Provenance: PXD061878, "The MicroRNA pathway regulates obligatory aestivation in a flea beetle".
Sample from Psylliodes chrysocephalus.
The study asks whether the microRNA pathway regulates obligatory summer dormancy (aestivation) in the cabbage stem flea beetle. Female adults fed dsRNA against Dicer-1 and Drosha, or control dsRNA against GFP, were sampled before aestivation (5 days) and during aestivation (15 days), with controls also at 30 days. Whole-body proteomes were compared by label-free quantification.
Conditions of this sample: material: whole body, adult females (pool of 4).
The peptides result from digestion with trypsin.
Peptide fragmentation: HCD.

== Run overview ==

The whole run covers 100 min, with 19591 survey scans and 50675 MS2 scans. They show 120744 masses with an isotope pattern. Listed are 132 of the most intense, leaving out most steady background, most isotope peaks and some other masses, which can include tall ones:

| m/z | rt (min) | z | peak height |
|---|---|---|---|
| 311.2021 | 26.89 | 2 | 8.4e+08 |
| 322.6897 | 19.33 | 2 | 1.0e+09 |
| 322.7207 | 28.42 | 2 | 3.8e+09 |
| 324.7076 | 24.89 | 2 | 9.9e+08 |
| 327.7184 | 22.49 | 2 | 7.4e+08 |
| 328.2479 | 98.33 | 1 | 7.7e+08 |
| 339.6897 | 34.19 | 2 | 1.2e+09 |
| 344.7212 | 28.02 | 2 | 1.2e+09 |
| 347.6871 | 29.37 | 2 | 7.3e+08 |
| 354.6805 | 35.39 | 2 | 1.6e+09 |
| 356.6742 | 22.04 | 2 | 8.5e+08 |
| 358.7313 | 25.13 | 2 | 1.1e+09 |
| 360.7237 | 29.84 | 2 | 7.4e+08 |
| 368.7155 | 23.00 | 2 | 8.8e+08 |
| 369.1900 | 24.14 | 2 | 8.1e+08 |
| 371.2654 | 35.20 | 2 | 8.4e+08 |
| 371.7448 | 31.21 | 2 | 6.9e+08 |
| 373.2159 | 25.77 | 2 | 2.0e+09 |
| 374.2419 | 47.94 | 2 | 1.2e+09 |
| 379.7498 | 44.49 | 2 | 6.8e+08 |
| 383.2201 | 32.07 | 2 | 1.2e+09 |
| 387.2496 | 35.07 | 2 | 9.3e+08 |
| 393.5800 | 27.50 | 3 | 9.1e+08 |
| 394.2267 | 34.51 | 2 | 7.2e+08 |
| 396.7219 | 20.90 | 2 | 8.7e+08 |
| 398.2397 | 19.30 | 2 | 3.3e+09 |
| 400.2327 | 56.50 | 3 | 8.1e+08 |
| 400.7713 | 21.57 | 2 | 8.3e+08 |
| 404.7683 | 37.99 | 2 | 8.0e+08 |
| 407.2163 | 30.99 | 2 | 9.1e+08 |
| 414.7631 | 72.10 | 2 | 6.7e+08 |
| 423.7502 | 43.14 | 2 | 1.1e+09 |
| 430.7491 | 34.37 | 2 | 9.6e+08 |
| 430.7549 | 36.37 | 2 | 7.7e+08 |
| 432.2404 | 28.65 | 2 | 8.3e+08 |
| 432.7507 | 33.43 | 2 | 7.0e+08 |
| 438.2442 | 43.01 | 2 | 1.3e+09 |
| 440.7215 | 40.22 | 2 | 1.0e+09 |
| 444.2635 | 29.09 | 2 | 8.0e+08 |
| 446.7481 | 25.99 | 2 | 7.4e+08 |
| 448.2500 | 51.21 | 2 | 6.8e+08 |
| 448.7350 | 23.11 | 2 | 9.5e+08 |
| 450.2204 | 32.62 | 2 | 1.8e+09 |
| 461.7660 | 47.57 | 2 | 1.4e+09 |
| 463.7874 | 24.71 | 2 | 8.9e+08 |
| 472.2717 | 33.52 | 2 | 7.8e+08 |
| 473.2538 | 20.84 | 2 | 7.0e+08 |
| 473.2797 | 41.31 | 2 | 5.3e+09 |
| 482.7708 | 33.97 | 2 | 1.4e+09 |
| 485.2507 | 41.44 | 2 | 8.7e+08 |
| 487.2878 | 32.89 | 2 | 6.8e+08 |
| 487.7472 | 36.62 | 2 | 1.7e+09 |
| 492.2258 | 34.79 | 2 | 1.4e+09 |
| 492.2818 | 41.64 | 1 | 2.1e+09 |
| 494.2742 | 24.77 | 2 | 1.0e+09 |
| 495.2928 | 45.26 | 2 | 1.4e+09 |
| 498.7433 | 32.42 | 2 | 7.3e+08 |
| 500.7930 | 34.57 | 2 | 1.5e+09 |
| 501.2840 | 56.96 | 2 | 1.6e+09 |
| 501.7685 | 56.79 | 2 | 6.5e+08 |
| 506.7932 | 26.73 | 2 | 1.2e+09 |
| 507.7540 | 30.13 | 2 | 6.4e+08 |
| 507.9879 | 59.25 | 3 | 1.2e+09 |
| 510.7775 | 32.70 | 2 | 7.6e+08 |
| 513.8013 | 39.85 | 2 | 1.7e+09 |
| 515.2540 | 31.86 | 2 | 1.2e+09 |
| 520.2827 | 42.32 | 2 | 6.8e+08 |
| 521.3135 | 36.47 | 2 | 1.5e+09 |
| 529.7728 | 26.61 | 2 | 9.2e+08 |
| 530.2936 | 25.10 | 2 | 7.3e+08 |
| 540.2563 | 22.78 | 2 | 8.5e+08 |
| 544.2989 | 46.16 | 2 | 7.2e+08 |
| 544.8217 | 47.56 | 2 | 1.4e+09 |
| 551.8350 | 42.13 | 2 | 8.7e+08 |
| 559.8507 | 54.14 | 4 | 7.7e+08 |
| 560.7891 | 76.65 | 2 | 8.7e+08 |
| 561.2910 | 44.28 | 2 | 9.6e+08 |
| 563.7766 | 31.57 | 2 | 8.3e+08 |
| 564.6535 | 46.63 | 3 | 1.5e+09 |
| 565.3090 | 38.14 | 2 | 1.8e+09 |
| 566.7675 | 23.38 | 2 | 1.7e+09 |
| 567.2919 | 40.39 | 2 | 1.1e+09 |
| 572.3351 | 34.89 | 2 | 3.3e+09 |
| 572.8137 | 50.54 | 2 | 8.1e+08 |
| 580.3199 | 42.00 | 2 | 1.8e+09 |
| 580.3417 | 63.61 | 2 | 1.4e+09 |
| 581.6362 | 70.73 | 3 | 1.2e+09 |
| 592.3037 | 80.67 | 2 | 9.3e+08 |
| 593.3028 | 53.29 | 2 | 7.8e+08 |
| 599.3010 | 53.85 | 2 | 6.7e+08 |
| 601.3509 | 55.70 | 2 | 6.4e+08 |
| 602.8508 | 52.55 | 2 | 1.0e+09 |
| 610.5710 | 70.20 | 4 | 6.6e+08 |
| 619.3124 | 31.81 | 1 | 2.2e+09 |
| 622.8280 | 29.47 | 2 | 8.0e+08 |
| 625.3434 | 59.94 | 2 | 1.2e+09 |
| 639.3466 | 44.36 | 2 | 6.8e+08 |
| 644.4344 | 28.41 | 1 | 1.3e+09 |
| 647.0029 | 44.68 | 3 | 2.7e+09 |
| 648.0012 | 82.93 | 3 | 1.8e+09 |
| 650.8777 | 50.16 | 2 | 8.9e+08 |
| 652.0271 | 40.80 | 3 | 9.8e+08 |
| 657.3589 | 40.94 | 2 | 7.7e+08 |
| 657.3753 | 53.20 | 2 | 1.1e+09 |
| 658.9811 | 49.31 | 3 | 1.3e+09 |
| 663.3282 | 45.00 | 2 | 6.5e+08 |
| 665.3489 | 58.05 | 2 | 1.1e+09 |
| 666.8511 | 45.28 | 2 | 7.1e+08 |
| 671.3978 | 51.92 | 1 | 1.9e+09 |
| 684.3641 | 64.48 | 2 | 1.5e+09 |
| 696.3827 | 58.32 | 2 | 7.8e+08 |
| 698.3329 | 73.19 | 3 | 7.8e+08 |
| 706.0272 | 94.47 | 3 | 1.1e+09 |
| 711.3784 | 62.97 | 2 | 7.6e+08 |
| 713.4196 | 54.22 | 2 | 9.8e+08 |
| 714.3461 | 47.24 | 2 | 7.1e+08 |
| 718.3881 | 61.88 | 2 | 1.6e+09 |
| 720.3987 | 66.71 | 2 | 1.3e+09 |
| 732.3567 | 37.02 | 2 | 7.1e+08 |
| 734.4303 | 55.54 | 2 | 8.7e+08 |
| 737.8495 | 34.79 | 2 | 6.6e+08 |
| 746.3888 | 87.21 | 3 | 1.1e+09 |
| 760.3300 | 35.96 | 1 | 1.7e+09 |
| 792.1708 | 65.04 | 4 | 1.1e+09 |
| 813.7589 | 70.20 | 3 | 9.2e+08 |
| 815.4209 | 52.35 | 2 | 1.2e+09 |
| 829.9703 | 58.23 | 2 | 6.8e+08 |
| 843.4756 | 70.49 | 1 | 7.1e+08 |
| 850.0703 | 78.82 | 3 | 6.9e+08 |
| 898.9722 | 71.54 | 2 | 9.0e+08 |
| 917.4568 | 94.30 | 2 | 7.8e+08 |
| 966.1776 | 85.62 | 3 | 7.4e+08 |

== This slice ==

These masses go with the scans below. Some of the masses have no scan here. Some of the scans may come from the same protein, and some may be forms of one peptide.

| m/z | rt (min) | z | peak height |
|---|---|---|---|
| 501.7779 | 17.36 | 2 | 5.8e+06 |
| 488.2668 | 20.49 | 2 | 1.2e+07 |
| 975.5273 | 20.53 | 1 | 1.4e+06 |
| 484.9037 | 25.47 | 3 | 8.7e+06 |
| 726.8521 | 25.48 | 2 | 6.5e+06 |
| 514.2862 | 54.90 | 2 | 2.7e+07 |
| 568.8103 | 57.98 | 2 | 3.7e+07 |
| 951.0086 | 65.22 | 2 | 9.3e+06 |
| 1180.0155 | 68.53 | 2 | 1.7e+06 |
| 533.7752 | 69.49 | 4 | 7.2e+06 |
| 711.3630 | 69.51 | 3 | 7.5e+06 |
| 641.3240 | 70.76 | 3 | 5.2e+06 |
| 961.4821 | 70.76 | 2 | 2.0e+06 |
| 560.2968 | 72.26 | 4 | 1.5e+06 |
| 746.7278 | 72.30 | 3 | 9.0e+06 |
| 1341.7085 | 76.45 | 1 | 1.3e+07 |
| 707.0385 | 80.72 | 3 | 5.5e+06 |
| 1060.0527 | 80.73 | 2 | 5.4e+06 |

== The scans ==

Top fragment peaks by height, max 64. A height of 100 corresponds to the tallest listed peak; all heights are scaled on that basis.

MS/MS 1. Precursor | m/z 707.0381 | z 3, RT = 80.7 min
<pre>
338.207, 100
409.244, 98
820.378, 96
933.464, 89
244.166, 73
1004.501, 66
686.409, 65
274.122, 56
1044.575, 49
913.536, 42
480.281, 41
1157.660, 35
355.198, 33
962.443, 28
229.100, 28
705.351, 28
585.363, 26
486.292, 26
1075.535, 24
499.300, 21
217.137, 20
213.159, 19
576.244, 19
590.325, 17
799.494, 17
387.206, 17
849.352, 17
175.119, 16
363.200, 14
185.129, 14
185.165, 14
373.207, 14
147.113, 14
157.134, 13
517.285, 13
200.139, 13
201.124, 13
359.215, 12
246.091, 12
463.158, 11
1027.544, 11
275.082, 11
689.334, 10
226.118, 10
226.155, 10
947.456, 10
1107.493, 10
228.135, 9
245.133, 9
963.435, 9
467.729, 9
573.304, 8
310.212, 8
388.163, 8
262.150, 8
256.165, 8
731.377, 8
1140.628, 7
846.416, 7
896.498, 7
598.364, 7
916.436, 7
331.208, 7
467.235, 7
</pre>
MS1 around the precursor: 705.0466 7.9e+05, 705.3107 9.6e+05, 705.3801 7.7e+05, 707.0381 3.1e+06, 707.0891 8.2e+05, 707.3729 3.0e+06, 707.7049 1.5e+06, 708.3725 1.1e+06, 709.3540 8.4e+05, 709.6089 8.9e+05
Peptide: AAMISTC(cam)NILMNLTVLEPK (0.99)
Explained peaks: y1 (147.113); y2 (244.166); y3 (373.207); y4 (486.292); y5 (585.363); y6 (686.409); y7 (799.494); y8 (913.536); y9 (1044.575); y10 (1157.660); b3 (274.122); b4 (387.206); b8 (849.352); b9 (962.443); b10 (1075.535); y2-H2O (226.155); y3-H2O (355.198); y9-NH3 (1027.544); y10-NH3 (1140.628); C(cam)NI internal (388.163); STC(cam)N internal (463.158)

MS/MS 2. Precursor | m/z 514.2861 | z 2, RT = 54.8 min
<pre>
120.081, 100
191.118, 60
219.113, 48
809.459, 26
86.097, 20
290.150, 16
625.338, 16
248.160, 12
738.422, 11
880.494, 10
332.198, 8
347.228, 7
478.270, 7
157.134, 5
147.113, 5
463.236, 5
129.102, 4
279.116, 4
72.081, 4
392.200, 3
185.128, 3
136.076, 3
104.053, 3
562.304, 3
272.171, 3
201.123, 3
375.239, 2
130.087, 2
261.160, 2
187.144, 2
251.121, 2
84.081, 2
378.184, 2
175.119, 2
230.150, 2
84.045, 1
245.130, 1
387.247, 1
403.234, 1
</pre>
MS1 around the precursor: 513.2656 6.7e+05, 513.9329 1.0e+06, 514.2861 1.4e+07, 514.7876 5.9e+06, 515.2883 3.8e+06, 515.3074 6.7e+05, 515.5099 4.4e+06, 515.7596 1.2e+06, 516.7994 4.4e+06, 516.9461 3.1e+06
Peptide: FAALFMVTK (0.99)
Explained peaks: y1 (147.113); y2 (248.160); y3 (347.228); y4 (478.270); y5 (625.338); y6 (738.422); y7 (809.459); y8 (880.494); b2 (219.113); b3 (290.150); b4 (403.234); y1-H2O (129.102); y1-NH3 (130.087); y2-H2O (230.150); a2 (191.118); a4 (375.239); AL-CO internal (157.134); AL internal (185.128); VT internal (201.123); FM-CO internal (251.121); LF internal (261.160); FM internal (279.116); ALF internal (332.198); FMV internal (378.184); LFM internal (392.200); ALFM internal (463.236); imm(V) (72.081); imm(K-NH3) (84.081); imm(L/I) (86.097); imm(M) (104.053); imm(F) (120.081)

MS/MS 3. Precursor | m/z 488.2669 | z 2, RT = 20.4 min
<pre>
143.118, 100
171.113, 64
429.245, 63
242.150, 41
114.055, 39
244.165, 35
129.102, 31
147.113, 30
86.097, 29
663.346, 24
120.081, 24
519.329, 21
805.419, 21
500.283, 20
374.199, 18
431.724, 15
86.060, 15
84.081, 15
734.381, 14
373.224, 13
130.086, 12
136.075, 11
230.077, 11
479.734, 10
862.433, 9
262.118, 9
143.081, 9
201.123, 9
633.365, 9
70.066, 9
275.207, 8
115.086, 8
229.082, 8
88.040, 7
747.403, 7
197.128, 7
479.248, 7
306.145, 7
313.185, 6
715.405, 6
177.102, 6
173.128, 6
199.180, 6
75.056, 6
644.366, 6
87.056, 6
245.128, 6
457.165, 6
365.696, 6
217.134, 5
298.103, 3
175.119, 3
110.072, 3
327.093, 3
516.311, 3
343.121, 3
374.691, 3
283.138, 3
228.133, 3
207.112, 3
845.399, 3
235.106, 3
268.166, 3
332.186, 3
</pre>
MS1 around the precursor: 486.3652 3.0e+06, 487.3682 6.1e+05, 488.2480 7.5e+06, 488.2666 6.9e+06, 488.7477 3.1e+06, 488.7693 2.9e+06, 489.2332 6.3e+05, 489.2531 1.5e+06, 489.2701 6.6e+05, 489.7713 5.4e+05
Peptide: GIAAYAPGQK (0.99)
Explained peaks: y1 (147.113); y4 (429.245); y5 (500.283); y6 (663.346); y7 (734.381); y8 (805.419); b2 (171.113); b3 (242.150); b4 (313.185); y1-H2O (129.102); y1-NH3 (130.086); a2 (143.118); AA-CO internal (115.086); AA internal (143.081); AY-CO internal (207.112); AY internal (235.106); PGQ internal (283.138); AAY internal (306.145); imm(P) (70.066); imm(K-NH3) (84.081); imm(L/I) (86.097); imm(Y) (136.075)

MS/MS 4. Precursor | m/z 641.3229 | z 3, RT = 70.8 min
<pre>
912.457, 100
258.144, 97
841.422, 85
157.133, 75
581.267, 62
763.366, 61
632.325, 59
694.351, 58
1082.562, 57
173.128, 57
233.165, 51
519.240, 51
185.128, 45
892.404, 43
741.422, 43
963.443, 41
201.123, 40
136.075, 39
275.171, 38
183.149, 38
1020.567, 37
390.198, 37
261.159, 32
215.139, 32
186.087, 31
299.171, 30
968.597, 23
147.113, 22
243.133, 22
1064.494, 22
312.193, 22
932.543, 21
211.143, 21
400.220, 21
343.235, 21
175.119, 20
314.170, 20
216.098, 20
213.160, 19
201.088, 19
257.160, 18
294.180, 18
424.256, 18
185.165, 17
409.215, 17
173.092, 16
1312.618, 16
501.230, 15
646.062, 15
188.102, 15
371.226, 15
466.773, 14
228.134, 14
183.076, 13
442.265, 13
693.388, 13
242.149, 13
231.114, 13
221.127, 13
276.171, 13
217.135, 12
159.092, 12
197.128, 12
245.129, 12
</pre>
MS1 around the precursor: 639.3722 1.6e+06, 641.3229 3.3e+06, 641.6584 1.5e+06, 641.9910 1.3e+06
Peptide: ALNTPITFTAEMLEDQK (0.99)
Explained peaks: y1 (147.113); y2 (275.171); y3 (390.198); y4 (519.240); y5 (632.325); y6 (763.366); y7 (892.404); y8 (963.443); y9 (1064.494); y11 (1312.618); b2 (185.128); b3 (299.171); b4 (400.220); y2-H2O (257.160); y2-NH3 (258.144); y4-H2O (501.230); b7-H2O (693.388); a2 (157.133); TPI-H2O internal (294.180); TPI internal (312.193)

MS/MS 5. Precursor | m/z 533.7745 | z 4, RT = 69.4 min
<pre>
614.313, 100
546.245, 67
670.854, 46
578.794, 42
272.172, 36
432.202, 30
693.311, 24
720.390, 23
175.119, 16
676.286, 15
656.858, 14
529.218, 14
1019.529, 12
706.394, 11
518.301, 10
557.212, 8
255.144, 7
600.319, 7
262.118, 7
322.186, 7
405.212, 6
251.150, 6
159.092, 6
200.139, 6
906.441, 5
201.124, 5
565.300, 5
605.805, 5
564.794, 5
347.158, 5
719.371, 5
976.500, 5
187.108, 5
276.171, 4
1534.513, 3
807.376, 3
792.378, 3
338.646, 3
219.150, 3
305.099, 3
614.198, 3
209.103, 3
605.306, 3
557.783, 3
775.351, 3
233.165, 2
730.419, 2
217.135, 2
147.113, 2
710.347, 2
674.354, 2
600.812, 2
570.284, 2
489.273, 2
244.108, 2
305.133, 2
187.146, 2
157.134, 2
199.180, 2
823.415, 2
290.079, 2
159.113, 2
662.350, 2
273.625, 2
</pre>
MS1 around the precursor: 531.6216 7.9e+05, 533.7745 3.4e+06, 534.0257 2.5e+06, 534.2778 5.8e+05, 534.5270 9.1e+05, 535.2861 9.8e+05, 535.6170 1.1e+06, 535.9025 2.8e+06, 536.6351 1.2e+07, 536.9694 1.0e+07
Peptide: KFEIC(cam)EVLHALVFNC(cam)PR (0.99)
Explained peaks: y1 (175.119); y2 (272.172); y3 (432.202); y4 (546.245); y4 2+ (273.625); y5 (693.311); y5 2+ (347.158); y6 (792.378); y8 (976.500); b2 (276.171); b3 (405.212); b4 (518.301); b6 (807.376); b7 (906.441); b8 (1019.529); b9 2+ (578.794); b10 2+ (614.313); b11 2+ (670.854); b12 2+ (720.390); y2-NH3 (255.144); y4-NH3 (529.218); y5-NH3 (676.286); y5-NH3 2+ (338.646); y6-NH3 (775.351); y12-NH3 2+ (719.371); b9-NH3 2+ (570.284); b10-H2O 2+ (605.306); b10-NH3 2+ (605.805); b11-NH3 2+ (662.350); HA internal (209.103); LH internal (251.150); FN internal (262.118); C(cam)E internal (290.079); LHA internal (322.186)

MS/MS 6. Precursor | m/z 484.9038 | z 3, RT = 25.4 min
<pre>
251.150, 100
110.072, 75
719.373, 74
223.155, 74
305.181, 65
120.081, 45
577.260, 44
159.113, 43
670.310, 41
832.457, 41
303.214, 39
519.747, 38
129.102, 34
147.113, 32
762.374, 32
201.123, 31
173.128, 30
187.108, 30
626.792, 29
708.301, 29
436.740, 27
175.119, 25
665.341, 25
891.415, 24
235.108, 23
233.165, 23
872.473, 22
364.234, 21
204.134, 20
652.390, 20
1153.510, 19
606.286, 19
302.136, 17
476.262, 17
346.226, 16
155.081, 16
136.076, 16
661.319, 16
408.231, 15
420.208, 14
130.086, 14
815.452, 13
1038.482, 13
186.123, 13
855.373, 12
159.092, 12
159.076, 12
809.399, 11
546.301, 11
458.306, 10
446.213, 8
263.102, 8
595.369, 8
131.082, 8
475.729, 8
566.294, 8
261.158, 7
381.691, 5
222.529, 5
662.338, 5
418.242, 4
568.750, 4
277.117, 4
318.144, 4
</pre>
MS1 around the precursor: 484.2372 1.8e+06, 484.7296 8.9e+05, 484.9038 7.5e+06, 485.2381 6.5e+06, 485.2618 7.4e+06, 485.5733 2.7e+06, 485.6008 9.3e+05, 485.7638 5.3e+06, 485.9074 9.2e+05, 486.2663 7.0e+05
Peptide: ISVDFETDQDKR (0.99)
Explained peaks: y1 (175.119); y2 (303.214); y3 (418.242); y4 (546.301); y6 (762.374); y6 2+ (381.691); y7 (891.415); y7 2+ (446.213); y8 (1038.482); y8 2+ (519.747); y9 (1153.510); y9 2+ (577.260); y10 2+ (626.792); y11 2+ (670.310); b2 (201.123); y9-NH3 2+ (568.750); a2 (173.128); SVD internal (302.136); imm(F) (120.081)
Likely interfering peptide: HLIWDTGK, charge 2, m/z 485.26; its peaks: y1 (147.113); y2 (204.134); b2 (251.150); y3 (305.181); b3 (364.234); y4 (420.208); y5 (606.286); b5 (665.341); y6 (719.373); y7 (832.457)

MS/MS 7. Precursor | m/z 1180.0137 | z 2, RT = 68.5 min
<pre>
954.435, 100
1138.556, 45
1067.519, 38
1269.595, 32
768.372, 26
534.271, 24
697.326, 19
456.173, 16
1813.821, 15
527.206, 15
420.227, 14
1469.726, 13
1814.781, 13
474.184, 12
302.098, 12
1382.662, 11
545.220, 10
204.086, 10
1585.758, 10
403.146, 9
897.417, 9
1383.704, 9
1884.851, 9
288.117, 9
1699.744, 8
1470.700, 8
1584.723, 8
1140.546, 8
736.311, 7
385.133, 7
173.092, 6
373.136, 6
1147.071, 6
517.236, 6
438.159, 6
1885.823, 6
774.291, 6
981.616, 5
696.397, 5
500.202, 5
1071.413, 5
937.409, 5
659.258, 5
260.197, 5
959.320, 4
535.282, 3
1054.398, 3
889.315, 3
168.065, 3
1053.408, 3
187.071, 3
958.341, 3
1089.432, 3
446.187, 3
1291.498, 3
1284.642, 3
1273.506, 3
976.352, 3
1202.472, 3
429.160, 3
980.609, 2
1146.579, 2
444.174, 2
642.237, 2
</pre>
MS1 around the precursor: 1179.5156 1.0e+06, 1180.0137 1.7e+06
Peptide: TADDAANDDSLMAIGEAYNC(cam)LK as its M+1 isotope (0.99)
Explained peaks: y2 (260.197); y3 (420.227); y4 (534.271); y5 (697.326); y6 (768.372); y7 (897.417); y8 (954.435); y9 (1067.519); y10 (1138.556); y11 (1269.595); y13 (1469.726); y14 (1584.723); y16 (1813.821); y17 (1884.851); b2 (173.092); b3 (288.117); b4 (403.146); b5 (474.184); b6 (545.220); b7 (659.258); b8 (774.291); b9 (889.315); b10 (976.352); b11 (1089.432); b13 (1291.498); y8-NH3 (937.409); b4-H2O (385.133); b5-H2O (456.173); b6-H2O (527.206); b7-NH3 (642.237); b10-H2O (958.341); b10-NH3 (959.320); b11-H2O (1071.413); b12-H2O (1202.472); b13-H2O (1273.506); a5 (446.187); AD internal (187.071); ADD internal (302.098); ADDA internal (373.136)

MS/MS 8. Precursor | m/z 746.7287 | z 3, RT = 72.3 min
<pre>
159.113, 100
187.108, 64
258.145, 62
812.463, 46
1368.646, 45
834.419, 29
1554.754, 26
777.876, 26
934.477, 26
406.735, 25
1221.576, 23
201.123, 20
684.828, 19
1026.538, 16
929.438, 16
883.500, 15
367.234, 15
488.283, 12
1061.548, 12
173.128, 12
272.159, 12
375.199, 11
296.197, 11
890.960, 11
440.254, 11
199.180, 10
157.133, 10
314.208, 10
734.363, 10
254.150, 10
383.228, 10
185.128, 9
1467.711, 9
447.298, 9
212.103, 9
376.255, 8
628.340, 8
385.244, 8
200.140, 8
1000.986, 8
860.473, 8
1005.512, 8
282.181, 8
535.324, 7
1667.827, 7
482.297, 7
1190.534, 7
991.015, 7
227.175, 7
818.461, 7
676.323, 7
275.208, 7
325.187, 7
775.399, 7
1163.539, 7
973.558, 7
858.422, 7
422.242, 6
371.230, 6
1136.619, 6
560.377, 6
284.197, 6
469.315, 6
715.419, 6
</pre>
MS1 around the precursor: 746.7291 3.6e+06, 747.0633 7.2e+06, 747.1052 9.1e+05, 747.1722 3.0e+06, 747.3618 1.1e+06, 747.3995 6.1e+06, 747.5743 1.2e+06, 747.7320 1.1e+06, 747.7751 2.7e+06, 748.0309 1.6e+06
Peptide: SVALSIISVFC(cam)NEEELATKK (0.99)
Explained peaks: y2 (275.208); y3 (376.255); y4 (447.298); y5 (560.377); y7 (818.461); y9 (1061.548); y10 (1221.576); y11 (1368.646); y11 2+ (684.828); y12 (1467.711); y12 2+ (734.363); y13 (1554.754); y13 2+ (777.876); y14 (1667.827); y14 2+ (834.419); y15 2+ (890.960); y16 2+ (934.477); y17 2+ (991.015); y18 2+ (1026.538); b2 (187.108); b3 (258.145); b4 (371.230); b5-H2O (440.254); a2 (159.113); AL-CO internal (157.133); LS-CO internal (173.128); AL internal (185.128); II-CO internal (199.180); LS internal (201.123); II internal (227.175); ALS-H2O internal (254.150); ALS internal (272.159); VAL internal (284.197); LSI-H2O internal (296.197); LSI internal (314.208); ALSI internal (385.244)

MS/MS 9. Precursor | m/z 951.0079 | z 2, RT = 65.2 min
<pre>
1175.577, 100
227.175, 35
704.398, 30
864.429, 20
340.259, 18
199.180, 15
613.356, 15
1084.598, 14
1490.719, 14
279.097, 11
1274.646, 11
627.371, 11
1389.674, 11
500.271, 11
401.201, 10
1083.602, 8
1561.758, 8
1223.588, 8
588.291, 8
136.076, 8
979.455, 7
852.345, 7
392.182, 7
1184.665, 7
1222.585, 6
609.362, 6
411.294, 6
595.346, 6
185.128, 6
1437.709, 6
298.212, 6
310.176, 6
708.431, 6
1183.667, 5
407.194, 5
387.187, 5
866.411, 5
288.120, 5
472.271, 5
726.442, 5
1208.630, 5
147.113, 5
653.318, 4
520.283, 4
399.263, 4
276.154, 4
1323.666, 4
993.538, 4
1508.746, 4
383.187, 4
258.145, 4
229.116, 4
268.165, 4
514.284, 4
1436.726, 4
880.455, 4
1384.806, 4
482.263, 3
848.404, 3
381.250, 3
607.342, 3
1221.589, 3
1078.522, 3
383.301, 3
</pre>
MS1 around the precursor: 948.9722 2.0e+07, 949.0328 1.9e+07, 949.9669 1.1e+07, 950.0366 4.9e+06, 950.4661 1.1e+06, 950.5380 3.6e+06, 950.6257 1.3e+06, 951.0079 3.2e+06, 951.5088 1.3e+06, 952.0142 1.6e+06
Peptide: LLLATDVPVDC(cam)PPSIYK (0.99)
Explained peaks: y1 (147.113); y2 (310.176); y5 (607.342); y6 (704.398); y7 (864.429); y8 (979.455); y9 (1078.522); y10 (1175.577); y10 2+ (588.291); y11 (1274.646); y12 (1389.674); y13 (1490.719); y14 (1561.758); b2 (227.175); b3 (340.259); b4 (411.294); b6 (627.371); b7 (726.442); b6-H2O (609.362); b7-H2O (708.431); a2 (199.180); a4 (383.301); LA internal (185.128); ATD internal (288.120); LLA internal (298.212); ATDV internal (387.187); LLAT internal (399.263); LATD internal (401.201); imm(Y) (136.076)

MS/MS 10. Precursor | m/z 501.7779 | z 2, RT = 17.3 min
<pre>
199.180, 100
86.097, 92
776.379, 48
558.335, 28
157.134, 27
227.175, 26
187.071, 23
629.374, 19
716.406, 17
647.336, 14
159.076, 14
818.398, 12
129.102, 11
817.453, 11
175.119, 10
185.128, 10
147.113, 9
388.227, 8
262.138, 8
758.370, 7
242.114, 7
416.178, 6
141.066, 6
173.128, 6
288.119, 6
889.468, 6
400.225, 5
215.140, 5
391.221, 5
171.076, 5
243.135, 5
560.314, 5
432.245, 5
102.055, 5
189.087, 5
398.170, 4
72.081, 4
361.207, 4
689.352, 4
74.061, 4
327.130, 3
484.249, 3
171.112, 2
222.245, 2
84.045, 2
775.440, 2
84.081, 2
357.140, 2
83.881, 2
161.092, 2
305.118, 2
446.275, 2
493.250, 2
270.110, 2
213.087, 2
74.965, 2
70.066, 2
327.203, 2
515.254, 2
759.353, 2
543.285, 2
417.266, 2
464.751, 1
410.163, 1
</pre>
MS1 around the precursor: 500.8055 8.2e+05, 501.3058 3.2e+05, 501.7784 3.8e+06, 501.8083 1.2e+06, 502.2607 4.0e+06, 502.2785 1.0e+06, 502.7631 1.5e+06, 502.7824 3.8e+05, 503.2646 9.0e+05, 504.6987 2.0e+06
Peptide: LIESQAVDK (0.99)
Explained peaks: y1 (147.113); y2 (262.138); y3 (361.207); y4 (432.245); y6 (647.336); y7 (776.379); y8 (889.468); b2 (227.175); y1-H2O (129.102); y5-NH3 (543.285); y7-H2O (758.370); y7-NH3 (759.353); a2 (199.180); AV internal (171.112); IE-CO internal (215.140); IE internal (243.135); ESQA internal (416.178); imm(V) (72.081); imm(E-H2O) (84.045); imm(K-NH3) (84.081); imm(L/I) (86.097); imm(E) (102.055)

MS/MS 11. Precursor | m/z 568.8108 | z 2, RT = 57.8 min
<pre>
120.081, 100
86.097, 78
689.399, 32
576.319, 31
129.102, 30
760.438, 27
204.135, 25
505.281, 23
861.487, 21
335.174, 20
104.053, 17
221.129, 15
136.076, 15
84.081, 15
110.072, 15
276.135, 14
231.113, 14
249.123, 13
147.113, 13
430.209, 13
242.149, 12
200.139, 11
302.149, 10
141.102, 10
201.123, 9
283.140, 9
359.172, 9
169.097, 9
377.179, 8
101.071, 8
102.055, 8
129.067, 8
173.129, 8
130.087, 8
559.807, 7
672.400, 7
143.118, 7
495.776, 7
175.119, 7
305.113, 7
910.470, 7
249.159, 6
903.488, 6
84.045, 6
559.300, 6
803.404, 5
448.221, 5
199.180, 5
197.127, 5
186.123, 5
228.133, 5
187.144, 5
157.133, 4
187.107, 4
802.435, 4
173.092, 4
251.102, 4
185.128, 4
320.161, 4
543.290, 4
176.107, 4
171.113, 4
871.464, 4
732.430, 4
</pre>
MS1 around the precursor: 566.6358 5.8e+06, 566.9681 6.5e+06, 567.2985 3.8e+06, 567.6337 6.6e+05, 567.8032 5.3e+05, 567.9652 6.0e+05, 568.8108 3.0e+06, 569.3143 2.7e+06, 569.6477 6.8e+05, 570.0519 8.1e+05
Peptide: GAFTAIAGLMGK (0.99)
Explained peaks: y1 (147.113); y2 (204.135); y3 (335.174); y5 (505.281); y6 (576.319); y7 (689.399); y8 (760.438); y9 (861.487); b2 (129.067); b3 (276.135); b4 (377.179); b5 (448.221); b9 (802.435); y1-H2O (129.102); y1-NH3 (130.087); y2-H2O (186.123); y2-NH3 (187.107); y10-H2O 2+ (495.776); b4-H2O (359.172); b5-H2O (430.209); b6-H2O (543.290); a2 (101.071); precursor-H2O 2+ (559.807); GL-CO internal (143.118); AI-CO internal (157.133); GL internal (171.113); TA internal (173.092); AI internal (185.128); FT-CO internal (221.129); FT-H2O internal (231.113); IAG internal (242.149); FT internal (249.123); AFT-H2O internal (302.149); AFT internal (320.161); imm(K-NH3) (84.081); imm(L/I) (86.097); imm(M) (104.053); imm(F) (120.081)

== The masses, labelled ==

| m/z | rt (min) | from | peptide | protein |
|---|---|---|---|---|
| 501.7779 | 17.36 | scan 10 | LIESQAVDK | Neurochondrin-like protein (A0A9P0GHT7) |
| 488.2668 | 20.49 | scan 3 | GIAAYAPGQK | Neurochondrin-like protein (A0A9P0GHT7) |
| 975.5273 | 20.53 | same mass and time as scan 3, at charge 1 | GIAAYAPGQK | Neurochondrin-like protein (A0A9P0GHT7) |
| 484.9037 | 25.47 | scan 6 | ISVDFETDQDKR | Neurochondrin-like protein (A0A9P0GHT7) |
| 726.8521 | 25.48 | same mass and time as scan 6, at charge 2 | ISVDFETDQDKR | Neurochondrin-like protein (A0A9P0GHT7) |
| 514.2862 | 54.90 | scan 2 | FAALFMVTK | Neurochondrin-like protein (A0A9P0GHT7) |
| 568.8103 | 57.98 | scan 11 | GAFTAIAGLMGK | Neurochondrin-like protein (A0A9P0GHT7) |
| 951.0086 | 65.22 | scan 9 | LLLATDVPVDC(cam)PPSIYK | Neurochondrin-like protein (A0A9P0GHT7) |
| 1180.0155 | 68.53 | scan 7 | TADDAANDDSLMAIGEAYNC(cam)LK as its M+1 isotope | Neurochondrin-like protein (A0A9P0GHT7) |
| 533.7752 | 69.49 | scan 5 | KFEIC(cam)EVLHALVFNC(cam)PR | Neurochondrin-like protein (A0A9P0GHT7) |
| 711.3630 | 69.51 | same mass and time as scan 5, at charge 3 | KFEIC(cam)EVLHALVFNC(cam)PR | Neurochondrin-like protein (A0A9P0GHT7) |
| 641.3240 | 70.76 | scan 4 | ALNTPITFTAEMLEDQK | Neurochondrin-like protein (A0A9P0GHT7) |
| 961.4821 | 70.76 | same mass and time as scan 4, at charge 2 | ALNTPITFTAEMLEDQK | Neurochondrin-like protein (A0A9P0GHT7) |
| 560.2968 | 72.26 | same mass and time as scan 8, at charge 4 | SVALSIISVFC(cam)NEEELATKK | Neurochondrin-like protein (A0A9P0GHT7) |
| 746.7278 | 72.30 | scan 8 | SVALSIISVFC(cam)NEEELATKK | Neurochondrin-like protein (A0A9P0GHT7) |
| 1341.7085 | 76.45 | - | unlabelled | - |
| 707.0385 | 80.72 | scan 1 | AAMISTC(cam)NILMNLTVLEPK | Neurochondrin-like protein (A0A9P0GHT7) |
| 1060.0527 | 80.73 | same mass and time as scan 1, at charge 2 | AAMISTC(cam)NILMNLTVLEPK | Neurochondrin-like protein (A0A9P0GHT7) |

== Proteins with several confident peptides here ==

- Scans 1, 2, 3, 4, 5, 6, 7, 8, 9, 10 and 11: 11 peptides of Neurochondrin-like protein (PSYICH_LOCUS10951, A0A9P0GHT7). These scans cover residues 25-33, 60-96, 111-142, 144-152, 197-225, 353-364, 499-515 and 519-537 of its 730 residues.